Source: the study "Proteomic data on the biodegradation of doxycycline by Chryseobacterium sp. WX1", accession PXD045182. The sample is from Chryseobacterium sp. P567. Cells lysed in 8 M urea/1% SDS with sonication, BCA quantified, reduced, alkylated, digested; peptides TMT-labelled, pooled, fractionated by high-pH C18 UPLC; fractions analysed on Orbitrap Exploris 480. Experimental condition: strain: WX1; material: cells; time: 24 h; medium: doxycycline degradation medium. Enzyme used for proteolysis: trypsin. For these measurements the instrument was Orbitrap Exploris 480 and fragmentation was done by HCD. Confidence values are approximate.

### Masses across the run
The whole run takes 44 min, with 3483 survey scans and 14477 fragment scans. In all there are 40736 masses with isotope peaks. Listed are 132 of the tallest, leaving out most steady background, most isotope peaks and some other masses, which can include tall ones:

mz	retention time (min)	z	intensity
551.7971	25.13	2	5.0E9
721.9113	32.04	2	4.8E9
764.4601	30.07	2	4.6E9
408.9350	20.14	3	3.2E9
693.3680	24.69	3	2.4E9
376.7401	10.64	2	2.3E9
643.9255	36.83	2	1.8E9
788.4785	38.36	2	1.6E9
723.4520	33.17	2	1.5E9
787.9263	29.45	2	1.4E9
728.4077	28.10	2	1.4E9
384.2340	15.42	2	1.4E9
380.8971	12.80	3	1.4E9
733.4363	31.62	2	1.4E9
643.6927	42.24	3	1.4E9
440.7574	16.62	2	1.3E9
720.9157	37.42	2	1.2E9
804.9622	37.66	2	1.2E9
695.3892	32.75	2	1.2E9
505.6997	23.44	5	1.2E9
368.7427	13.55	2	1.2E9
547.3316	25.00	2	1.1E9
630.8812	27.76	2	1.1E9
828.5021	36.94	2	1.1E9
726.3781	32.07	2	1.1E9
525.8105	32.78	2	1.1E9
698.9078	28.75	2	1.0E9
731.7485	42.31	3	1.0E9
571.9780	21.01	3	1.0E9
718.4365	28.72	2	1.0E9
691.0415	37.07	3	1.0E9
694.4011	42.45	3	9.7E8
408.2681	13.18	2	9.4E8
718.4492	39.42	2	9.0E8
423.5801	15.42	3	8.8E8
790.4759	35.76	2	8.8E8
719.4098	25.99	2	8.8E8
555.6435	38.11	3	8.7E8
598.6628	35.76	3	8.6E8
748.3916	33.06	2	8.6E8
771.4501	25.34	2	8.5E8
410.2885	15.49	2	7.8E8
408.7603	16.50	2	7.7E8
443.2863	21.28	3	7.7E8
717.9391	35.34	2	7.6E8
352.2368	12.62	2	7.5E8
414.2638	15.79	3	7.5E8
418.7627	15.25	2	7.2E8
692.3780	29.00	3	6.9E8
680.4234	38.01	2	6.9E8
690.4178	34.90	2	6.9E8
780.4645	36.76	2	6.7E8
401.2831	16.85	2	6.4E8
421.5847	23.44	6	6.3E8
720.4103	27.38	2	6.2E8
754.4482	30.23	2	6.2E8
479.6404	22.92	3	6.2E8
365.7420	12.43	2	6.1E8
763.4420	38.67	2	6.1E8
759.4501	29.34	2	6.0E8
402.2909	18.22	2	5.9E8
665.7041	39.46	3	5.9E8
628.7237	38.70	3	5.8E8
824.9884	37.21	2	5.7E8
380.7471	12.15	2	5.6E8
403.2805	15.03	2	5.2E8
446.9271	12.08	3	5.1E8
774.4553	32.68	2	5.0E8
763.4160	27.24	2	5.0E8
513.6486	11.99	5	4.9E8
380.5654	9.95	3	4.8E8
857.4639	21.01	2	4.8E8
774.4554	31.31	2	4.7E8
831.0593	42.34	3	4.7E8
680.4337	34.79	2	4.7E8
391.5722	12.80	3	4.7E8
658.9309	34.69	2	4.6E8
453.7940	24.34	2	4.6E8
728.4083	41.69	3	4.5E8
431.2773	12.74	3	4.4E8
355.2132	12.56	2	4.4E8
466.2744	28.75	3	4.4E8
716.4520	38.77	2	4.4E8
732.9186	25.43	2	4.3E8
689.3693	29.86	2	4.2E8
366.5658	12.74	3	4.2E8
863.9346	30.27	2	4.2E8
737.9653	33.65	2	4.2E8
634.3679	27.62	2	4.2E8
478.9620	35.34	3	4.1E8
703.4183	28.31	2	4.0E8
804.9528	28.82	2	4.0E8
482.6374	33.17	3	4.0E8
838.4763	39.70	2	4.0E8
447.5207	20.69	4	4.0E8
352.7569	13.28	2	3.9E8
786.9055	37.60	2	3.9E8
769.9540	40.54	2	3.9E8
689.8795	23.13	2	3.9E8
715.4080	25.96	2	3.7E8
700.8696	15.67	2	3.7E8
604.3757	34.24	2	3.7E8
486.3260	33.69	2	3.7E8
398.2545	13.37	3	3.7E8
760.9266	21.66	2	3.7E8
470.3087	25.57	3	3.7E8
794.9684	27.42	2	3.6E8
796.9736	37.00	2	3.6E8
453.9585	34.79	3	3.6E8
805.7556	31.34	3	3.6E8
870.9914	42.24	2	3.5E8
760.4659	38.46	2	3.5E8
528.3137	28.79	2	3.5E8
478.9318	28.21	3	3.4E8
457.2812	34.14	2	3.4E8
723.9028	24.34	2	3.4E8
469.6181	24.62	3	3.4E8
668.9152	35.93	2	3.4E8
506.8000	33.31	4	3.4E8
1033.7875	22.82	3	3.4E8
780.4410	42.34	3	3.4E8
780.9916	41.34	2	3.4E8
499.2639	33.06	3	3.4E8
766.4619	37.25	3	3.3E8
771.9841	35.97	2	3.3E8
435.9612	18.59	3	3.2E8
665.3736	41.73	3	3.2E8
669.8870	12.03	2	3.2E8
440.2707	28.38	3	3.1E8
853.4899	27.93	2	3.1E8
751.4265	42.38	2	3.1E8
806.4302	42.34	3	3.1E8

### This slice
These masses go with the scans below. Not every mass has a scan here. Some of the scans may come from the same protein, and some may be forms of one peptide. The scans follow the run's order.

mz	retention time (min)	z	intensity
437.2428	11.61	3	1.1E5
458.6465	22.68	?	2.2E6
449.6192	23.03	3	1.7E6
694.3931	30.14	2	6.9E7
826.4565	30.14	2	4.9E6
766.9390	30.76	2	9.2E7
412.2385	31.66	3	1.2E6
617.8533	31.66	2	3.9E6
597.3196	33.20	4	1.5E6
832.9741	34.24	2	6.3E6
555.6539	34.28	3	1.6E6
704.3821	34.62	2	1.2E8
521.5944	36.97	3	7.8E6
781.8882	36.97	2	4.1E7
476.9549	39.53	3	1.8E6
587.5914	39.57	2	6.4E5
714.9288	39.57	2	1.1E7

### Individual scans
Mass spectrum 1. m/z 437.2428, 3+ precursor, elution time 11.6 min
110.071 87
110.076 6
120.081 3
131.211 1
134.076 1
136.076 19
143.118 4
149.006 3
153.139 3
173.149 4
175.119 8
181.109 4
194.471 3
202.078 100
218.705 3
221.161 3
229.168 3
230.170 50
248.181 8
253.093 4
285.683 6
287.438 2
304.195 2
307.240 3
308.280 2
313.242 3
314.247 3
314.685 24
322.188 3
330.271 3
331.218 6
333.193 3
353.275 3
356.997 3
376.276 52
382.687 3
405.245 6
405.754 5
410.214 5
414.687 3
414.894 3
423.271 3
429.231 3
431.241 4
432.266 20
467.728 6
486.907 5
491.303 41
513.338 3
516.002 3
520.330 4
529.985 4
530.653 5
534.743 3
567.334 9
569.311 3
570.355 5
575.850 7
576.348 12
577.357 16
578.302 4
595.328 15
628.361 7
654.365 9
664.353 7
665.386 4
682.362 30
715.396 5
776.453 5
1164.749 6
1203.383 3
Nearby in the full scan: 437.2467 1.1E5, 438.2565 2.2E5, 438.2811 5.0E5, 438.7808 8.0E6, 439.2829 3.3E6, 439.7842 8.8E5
Candidate peptides:
1. [+229.1629]-TTYSHDK[+229.1629]	99%
Protein: RNA polymerase sigma-54 factor (rpoN, A0A411DJT4, Chryseobacterium indologenes)
Fragment matches:
mz,ion
110.071,imm H
136.076,imm Y
230.170,tag ion
253.093,internal-HD
314.685,y3++
331.218,b1
376.276,y1
410.214,b5++
431.241,parent-H2O+++
432.266,b2
467.728,b6++
491.303,y2
567.334,a3
595.328,b3
628.361,y3
654.365,a4
664.353,b4-H2O
682.362,b4
715.396,y4

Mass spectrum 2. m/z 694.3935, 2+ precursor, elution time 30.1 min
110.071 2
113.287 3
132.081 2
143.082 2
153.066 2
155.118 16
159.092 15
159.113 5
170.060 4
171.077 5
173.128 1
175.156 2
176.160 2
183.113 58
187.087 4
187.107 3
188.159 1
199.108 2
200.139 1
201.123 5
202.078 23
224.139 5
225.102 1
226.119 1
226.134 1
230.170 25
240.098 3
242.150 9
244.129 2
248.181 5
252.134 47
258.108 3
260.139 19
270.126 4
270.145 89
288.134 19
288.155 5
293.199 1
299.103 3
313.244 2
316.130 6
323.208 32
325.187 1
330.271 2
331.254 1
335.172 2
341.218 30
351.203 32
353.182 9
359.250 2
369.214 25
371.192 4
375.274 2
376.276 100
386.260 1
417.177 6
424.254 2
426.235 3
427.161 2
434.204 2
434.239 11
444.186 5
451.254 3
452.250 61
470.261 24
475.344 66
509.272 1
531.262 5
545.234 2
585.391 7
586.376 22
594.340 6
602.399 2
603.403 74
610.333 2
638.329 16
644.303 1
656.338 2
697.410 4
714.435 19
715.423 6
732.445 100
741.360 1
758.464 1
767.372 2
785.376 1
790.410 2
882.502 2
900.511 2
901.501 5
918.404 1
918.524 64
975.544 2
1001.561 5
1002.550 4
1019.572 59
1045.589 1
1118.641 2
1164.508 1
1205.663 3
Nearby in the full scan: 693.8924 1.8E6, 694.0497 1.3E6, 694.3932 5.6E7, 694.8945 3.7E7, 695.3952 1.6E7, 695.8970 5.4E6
Candidate peptides: no peptide assigned

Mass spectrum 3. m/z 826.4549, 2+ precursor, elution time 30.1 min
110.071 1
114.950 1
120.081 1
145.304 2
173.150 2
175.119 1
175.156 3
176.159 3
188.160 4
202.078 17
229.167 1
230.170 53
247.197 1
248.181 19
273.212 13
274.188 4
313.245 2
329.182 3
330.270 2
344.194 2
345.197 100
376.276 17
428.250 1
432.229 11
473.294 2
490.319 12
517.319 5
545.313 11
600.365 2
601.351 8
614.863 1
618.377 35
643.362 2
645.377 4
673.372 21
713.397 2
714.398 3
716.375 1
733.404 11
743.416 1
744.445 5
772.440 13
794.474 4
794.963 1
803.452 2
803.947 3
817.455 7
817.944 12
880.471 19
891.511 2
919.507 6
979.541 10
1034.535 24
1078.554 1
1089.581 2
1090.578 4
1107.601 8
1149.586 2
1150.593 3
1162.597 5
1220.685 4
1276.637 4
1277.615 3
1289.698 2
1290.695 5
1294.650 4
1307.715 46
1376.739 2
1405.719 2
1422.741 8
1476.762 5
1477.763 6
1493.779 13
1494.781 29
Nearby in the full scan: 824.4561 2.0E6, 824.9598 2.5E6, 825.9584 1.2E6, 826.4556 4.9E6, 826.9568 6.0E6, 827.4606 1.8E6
Candidate peptides:
1. [+229.1629]-N[+0.9840]SIQVFDQNK[+229.1629]	99%
Protein: Uncharacterized protein (EG352_22595, A0A1Z3VYQ7, Chryseobacterium indologenes)
Fragment matches:
mz,ion
120.081,imm F
230.170,tag ion
329.182,internal-SIQ
345.197,b1
376.276,y1
428.250,internal-SIQV
432.229,b2
473.294,y2-NH3
490.319,y2
517.319,a3
545.313,b3
600.365,y3-H2O
601.351,y3-NH3
618.377,y3
645.377,a4
673.372,b4
716.375,y4-NH3
733.404,y4
744.445,a5
772.440,b5
817.455,parent-H2O++
817.944,parent-NH3++
880.471,y5
891.511,a6
919.507,b6
979.541,y6
1034.535,b7
1089.581,y7-H2O
1090.578,y7-NH3
1107.601,y7
1162.597,b8
1220.685,y8
1276.637,b9
1289.698,y9-H2O
1290.695,y9-NH3
1307.715,y9

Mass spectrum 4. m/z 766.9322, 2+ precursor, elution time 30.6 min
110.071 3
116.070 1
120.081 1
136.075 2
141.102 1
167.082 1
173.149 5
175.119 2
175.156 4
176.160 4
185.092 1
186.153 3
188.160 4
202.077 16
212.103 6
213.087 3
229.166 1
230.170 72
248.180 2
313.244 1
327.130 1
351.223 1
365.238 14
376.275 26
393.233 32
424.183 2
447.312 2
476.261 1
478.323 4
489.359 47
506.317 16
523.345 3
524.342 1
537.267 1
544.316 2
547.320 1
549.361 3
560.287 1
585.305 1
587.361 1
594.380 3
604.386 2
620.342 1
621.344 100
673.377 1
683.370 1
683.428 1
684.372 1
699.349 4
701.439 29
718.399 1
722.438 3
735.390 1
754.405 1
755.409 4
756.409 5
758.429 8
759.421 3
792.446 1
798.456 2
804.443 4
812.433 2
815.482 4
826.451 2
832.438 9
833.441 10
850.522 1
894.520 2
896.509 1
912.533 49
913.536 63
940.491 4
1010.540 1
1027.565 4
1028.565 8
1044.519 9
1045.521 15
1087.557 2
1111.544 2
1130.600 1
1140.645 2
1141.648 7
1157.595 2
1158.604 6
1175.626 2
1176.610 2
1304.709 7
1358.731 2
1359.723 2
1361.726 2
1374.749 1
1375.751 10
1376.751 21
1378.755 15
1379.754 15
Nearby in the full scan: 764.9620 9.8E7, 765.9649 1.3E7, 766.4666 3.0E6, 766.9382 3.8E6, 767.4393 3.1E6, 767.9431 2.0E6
Candidate peptides:
1. [+229.1629]-YLDPNPDLK[+229.1629]	90%
Protein: Dipeptidase PepE (pepE, A0A411DQ97, Chryseobacterium indologenes)
Fragment matches:
mz,ion
136.075,imm Y
185.092,internal-DP-CO
212.103,internal-PN
213.087,internal-DP
230.170,tag ion
327.130,internal-DPN
351.223,y4++
365.238,a1
376.275,y1
393.233,b1
424.183,internal-DPNP
478.323,a2
489.359,y2
506.317,b2
537.267,internal-PNPDL
587.361,y3-NH3
604.386,y3
621.344,b3
683.428,y4-H2O
701.439,y4
718.399,b4
758.429,parent-NH3++
798.456,y5-NH3
804.443,a5
815.482,y5
832.438,b5
894.520,y6-H2O
912.533,y6
1010.540,y7-NH3
1027.565,y7
1044.519,b7
1140.645,y8
1157.595,b8

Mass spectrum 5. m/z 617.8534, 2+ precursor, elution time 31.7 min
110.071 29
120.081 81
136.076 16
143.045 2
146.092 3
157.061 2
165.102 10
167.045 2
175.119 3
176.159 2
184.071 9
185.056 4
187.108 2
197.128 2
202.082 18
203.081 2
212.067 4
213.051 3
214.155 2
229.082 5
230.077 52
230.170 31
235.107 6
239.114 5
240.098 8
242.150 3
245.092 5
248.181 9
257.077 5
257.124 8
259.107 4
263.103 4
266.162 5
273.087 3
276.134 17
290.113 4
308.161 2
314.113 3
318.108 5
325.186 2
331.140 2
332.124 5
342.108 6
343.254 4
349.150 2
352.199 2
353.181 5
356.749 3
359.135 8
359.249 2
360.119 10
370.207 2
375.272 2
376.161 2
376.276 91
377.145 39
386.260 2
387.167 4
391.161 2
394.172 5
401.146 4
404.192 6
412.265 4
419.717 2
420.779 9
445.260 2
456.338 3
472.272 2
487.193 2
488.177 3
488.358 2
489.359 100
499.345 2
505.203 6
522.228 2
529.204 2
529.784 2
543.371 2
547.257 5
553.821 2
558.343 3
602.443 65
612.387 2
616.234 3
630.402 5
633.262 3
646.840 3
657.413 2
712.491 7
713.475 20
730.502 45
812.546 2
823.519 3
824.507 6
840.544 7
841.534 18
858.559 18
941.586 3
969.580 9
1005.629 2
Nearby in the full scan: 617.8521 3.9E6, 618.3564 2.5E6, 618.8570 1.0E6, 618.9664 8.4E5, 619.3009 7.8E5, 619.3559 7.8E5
Candidate peptides:
1. NDFQQLLK[+229.1629]	99%
Protein: Lipoprotein (EU348_12890, A0A411DP01, Chryseobacterium indologenes)
Fragment matches:
mz,ion
120.081,imm F
202.082,a2
212.067,b2-H2O
213.051,b2-NH3
214.155,internal-QL-CO
230.077,b2
230.170,tag ion
235.107,internal-DF-CO
242.150,internal-QL
257.124,internal-QQ
263.103,internal-DF
276.134,internal-FQ
349.150,a3
359.135,b3-H2O
359.249,y1-NH3
360.119,b3-NH3
370.207,internal-QQL
376.276,y1
377.145,b3
391.161,internal-DFQ
404.192,internal-FQQ
487.193,b4-H2O
488.177,b4-NH3
489.359,y2
505.203,b4
602.443,y3
616.234,b5-NH3
633.262,b5
712.491,y4-H2O
713.475,y4-NH3
730.502,y4
841.534,y5-NH3
858.559,y5
1005.629,y6

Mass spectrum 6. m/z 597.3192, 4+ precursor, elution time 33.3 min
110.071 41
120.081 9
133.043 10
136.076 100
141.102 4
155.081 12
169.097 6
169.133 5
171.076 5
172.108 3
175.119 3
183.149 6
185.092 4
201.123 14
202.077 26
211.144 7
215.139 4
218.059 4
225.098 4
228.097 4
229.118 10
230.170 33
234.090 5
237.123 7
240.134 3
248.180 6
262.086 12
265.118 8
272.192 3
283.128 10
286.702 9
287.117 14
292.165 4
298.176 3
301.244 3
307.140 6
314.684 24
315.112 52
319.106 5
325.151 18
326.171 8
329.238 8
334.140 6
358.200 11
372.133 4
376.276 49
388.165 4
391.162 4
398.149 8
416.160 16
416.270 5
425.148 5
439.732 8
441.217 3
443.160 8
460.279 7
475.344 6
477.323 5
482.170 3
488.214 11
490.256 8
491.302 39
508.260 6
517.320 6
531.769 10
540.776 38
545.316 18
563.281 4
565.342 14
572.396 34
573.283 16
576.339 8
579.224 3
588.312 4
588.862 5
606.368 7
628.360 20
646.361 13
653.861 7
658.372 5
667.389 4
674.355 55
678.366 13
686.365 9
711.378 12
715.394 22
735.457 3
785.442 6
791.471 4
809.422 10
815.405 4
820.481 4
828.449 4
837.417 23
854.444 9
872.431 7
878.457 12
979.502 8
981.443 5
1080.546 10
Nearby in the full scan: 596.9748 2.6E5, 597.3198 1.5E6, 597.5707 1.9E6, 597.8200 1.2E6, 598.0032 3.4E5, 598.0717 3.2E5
Relative to scan 1, the neutral mass is about 1076.54 Da heavier. Shared peaks include scan 1's y1, y2, y3, y3++ and y4.
Candidate peptides:
1. VSEEYK[+229.1629]DILTTYSHDK[+229.1629]	99%
Protein: RNA polymerase sigma-54 factor (rpoN, A0A411DJT4, Chryseobacterium indologenes)
Fragment matches:
mz,ion
110.071,imm H
136.076,imm Y
169.097,b2-H2O
230.170,tag ion
314.684,y3++
358.200,y4++
376.276,y1
439.732,y5++
490.256,y6++
491.302,y2
531.769,b7-H2O++
540.776,b7++
588.312,b8-H2O++
628.360,y3
653.861,b9++
711.378,y10++
715.394,y4
878.457,y5
979.502,y6
1080.546,b7

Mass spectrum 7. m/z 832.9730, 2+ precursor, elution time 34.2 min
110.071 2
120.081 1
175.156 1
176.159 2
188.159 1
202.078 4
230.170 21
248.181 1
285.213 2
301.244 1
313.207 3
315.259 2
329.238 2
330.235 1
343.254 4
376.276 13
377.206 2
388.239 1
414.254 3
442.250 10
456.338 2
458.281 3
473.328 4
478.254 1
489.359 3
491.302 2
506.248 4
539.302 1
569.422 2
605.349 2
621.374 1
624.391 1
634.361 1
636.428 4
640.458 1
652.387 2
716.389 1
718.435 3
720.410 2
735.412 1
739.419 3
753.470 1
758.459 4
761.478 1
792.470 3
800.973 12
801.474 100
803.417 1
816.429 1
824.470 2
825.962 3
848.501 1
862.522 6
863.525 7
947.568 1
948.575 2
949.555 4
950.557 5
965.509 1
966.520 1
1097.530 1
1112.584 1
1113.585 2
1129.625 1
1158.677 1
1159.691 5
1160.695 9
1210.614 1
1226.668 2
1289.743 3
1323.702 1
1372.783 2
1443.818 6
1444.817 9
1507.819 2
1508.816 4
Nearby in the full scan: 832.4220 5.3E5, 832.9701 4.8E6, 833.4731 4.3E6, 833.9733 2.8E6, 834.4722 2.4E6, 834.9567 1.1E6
Candidate peptides:
1. [+229.1629]-M[+15.9949]EPISPEFIK[+229.1629]	90%
Protein: Peptidoglycan synthetase (EG352_20395, A0AAD1DXH0, Chryseobacterium indologenes)
Fragment matches:
mz,ion
120.081,imm F
230.170,tag ion
376.276,y1
377.206,b1
442.250,b2-CH4SO
478.254,a2
489.359,y2
506.248,b2
539.302,b3-CH4SO
636.428,y3
652.387,b4-CH4SO
716.389,b4
739.419,b5-CH4SO
800.973,parent-CH4SO++
803.417,b5
862.522,y5
949.555,y6
950.557,y6 iso1
965.509,b7-CH4SO
966.520,b7-CH4SO iso1
1112.584,b8-CH4SO
1159.691,y8

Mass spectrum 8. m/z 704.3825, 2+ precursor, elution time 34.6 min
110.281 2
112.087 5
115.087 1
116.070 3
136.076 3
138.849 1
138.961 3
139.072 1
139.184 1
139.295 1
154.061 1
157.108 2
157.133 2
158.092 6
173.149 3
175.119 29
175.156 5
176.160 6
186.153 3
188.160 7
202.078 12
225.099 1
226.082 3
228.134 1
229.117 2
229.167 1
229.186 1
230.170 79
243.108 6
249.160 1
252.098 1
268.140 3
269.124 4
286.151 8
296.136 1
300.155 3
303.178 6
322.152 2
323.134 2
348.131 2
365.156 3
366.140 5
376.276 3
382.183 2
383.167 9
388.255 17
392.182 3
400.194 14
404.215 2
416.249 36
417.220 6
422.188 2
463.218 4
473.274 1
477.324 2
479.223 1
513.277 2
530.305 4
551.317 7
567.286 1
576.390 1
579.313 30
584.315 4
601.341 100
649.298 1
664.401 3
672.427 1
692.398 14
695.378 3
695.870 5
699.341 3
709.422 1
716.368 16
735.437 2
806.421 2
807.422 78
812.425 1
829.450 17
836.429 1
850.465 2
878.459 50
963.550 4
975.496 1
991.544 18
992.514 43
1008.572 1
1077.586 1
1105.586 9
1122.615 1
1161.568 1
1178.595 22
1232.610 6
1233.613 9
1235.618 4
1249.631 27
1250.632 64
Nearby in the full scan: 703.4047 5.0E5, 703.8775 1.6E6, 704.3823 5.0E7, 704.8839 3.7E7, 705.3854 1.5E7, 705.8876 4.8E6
Candidate peptides:
1. [+229.1629]-WYIDAINQR	99%
Protein: RNA polymerase sigma-54 factor (rpoN, A0A411DJT4, Chryseobacterium indologenes)
Fragment matches:
mz,ion
112.087,imm R-NH3
136.076,imm Y
157.108,y1-H2O
158.092,y1-NH3
175.119,y1
228.134,internal-IN
229.117,internal-ID
230.170,tag ion
243.108,internal-NQ
286.151,y2-NH3
300.155,internal-IDA
303.178,y2
388.255,a1
392.182,internal-YID
400.194,y3-NH3
416.249,b1
417.220,y3
463.218,internal-YIDA
513.277,y4-NH3
530.305,y4
551.317,a2
579.313,b2
584.315,y5-NH3
601.341,y5
664.401,a3
692.398,b3
695.378,parent-H2O++
695.870,parent-NH3++
699.341,y6-NH3
716.368,y6
807.422,b4
812.425,y7-NH3
829.450,y7
850.465,a5
878.459,b5
963.550,a6
975.496,y8-NH3
991.544,b6
992.514,y8
1077.586,a7
1105.586,b7

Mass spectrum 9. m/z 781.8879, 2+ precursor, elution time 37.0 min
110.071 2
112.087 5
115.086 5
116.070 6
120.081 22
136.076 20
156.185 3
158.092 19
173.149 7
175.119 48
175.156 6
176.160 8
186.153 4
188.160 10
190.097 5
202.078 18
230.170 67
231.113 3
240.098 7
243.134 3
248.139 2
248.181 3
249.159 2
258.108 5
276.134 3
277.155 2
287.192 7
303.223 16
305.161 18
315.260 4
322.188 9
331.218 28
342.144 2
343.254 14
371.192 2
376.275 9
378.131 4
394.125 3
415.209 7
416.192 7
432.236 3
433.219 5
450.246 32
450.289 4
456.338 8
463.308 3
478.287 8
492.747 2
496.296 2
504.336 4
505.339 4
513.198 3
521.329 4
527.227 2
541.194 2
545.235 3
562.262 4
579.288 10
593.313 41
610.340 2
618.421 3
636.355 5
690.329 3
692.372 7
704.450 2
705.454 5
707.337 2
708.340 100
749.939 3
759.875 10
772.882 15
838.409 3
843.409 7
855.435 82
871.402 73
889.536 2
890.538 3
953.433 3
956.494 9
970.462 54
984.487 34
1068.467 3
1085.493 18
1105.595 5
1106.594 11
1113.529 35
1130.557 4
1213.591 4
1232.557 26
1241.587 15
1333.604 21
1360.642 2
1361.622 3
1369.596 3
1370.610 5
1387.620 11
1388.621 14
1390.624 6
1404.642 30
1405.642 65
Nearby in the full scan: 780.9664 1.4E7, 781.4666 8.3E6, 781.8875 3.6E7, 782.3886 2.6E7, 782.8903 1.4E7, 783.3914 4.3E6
Candidate peptides:
1. [+229.1629]-TFDDYIEQFR	99%
Protein: Peptidoglycan synthetase (EG352_20395, A0AAD1DXH0, Chryseobacterium indologenes)
Fragment matches:
mz,ion
112.087,imm R-NH3
120.081,imm F
136.076,imm Y
158.092,y1-NH3
175.119,y1
230.170,tag ion
240.098,internal-EQ-H2O
243.134,internal-IE
248.139,internal-QF-CO
249.159,internal-YI-CO
258.108,internal-EQ
276.134,internal-QF
277.155,internal-YI
303.223,a1
305.161,y2-NH3
322.188,y2
331.218,b1
371.192,internal-IEQ
378.131,internal-FDD
394.125,internal-DDY
432.236,y3-H2O
433.219,y3-NH3
450.246,y3
450.289,a2
478.287,b2
541.194,internal-FDDY
562.262,y4-NH3
579.288,y4
593.313,b3
690.329,b4-H2O
692.372,y5
708.340,b4
772.882,parent-H2O++
838.409,y6-NH3
843.409,a5
855.435,y6
871.402,b5
953.433,y7-NH3
956.494,a6
970.462,y7
984.487,b6
1068.467,y8-NH3
1085.493,y8
1113.529,b7
1213.591,a8
1232.557,y9
1241.587,b8

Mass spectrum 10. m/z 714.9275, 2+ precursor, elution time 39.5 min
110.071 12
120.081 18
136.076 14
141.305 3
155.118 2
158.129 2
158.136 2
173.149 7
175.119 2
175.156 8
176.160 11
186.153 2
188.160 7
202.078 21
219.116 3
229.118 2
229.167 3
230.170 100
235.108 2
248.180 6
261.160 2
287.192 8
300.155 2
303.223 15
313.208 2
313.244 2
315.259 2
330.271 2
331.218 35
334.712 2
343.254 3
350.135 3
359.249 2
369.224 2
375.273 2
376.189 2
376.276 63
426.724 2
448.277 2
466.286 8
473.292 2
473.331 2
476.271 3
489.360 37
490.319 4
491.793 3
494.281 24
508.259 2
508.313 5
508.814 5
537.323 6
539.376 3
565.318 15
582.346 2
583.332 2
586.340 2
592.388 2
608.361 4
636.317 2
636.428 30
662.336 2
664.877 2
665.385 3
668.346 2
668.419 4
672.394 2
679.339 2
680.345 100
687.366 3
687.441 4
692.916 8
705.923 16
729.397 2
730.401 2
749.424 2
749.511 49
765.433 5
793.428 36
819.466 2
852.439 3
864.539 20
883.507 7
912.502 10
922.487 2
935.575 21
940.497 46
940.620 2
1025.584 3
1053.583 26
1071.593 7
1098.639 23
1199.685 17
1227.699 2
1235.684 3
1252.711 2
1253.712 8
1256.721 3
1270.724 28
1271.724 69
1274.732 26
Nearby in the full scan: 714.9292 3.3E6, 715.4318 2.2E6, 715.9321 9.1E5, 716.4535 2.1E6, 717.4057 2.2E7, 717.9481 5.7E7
Candidate peptides:
1. [+229.1629]-TYADLFLK[+229.1629]	99%
Protein: TonB-dependent receptor (EU348_07005, A0A411DKP0, Chryseobacterium indologenes)
Fragment matches:
mz,ion
120.081,imm F
136.076,imm Y
229.118,internal-DL
230.170,tag ion
235.108,internal-YA
261.160,internal-LF
300.155,internal-ADL
303.223,a1
331.218,b1
350.135,internal-YAD
359.249,y1-NH3
376.189,internal-DLF
376.276,y1
466.286,a2
476.271,b2-H2O
489.360,y2
494.281,b2
537.323,a3
565.318,b3
636.428,y3
662.336,b4-H2O
680.345,b4
705.923,parent-H2O++
749.511,y4
765.433,a5
793.428,b5
864.539,y5
912.502,a6
922.487,b6-H2O
935.575,y6
940.497,b6
1025.584,a7
1053.583,b7
1098.639,y7

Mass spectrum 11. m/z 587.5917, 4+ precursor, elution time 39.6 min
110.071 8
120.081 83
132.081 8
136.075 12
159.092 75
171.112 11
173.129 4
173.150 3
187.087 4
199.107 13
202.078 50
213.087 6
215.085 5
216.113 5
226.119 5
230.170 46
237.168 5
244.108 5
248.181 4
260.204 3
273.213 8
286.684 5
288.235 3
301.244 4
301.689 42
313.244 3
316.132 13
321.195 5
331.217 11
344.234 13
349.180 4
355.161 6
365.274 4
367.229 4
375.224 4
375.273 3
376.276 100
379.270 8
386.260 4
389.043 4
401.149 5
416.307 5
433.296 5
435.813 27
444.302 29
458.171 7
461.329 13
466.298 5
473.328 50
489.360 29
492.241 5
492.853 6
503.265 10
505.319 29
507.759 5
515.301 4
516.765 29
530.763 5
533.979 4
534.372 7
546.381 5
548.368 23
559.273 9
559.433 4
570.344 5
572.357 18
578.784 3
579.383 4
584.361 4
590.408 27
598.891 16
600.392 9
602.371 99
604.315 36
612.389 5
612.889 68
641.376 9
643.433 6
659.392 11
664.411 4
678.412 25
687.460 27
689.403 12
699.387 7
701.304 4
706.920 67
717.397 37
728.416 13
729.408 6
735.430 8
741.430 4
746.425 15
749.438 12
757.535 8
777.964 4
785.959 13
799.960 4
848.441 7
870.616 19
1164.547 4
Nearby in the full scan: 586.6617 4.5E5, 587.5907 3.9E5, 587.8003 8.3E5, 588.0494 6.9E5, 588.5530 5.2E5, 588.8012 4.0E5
Candidate peptides:
1. [+229.1629]-K[+229.1629]GILPQEMGWFPEK[+229.1629]	99%
Protein: Peptidoglycan synthetase (EG352_20395, A0AAD1DXH0, Chryseobacterium indologenes)
Fragment matches:
mz,ion
120.081,imm F
159.092,imm W
171.112,internal-GI
216.113,internal-GW-CO
226.119,internal-PQ
230.170,tag ion
244.108,internal-GW
301.689,y3++
355.161,internal-PQE
375.224,y4++
376.276,y1
379.270,b3++
435.813,b4++
505.319,y2
548.368,b6++
559.433,a1
584.361,y3-H2O
602.371,y3
612.889,b7++
678.412,b8++
706.920,b9++
749.438,y4
757.535,b3
799.960,b10++
870.616,b4

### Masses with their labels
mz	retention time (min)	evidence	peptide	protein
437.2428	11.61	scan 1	[+229.1629]-TTYSHDK[+229.1629]	rpoN
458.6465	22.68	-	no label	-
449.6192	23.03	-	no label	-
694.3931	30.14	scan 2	no label	-
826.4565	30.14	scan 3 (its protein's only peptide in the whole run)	[+229.1629]-N[+0.9840]SIQVFDQNK[+229.1629]	Uncharacterized protein (A0A1Z3VYQ7) (rests on one peptide)
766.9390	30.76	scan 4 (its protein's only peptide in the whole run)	[+229.1629]-YLDPNPDLK[+229.1629]	pepE (rests on one peptide)
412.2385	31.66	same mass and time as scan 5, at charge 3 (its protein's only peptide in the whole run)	NDFQQLLK[+229.1629]	Lipoprotein (A0A411DP01) (rests on one peptide)
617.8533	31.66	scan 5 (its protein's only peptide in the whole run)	NDFQQLLK[+229.1629]	Lipoprotein (A0A411DP01) (rests on one peptide)
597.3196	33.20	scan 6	VSEEYK[+229.1629]DILTTYSHDK[+229.1629]	rpoN
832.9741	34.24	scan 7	[+229.1629]-M[+15.9949]EPISPEFIK[+229.1629]	Peptidoglycan synthetase (A0AAD1DXH0)
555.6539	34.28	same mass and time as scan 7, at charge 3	[+229.1629]-M[+15.9949]EPISPEFIK[+229.1629]	Peptidoglycan synthetase (A0AAD1DXH0)
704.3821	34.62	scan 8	[+229.1629]-WYIDAINQR	rpoN
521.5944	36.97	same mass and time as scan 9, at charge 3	[+229.1629]-TFDDYIEQFR	Peptidoglycan synthetase (A0AAD1DXH0)
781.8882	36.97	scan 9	[+229.1629]-TFDDYIEQFR	Peptidoglycan synthetase (A0AAD1DXH0)
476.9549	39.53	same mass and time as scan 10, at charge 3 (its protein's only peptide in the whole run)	[+229.1629]-TYADLFLK[+229.1629]	TonB-dependent receptor (A0A411DKP0) (rests on one peptide)
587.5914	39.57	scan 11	[+229.1629]-K[+229.1629]GILPQEMGWFPEK[+229.1629]	Peptidoglycan synthetase (A0AAD1DXH0)
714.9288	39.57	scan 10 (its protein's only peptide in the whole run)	[+229.1629]-TYADLFLK[+229.1629]	TonB-dependent receptor (A0A411DKP0) (rests on one peptide)

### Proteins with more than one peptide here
- Scans 1, 6 and 8: 3 peptides of RNA polymerase sigma-54 factor (rpoN, A0A411DJT4, Chryseobacterium indologenes). These scans cover residues 302-317 and 338-346 of its 487 residues.
- Scans 7, 9 and 11: 3 peptides of Peptidoglycan synthetase (EG352_20395, A0AAD1DXH0, Chryseobacterium indologenes). These scans cover residues 45-58, 197-206 and 390-399 of its 445 residues.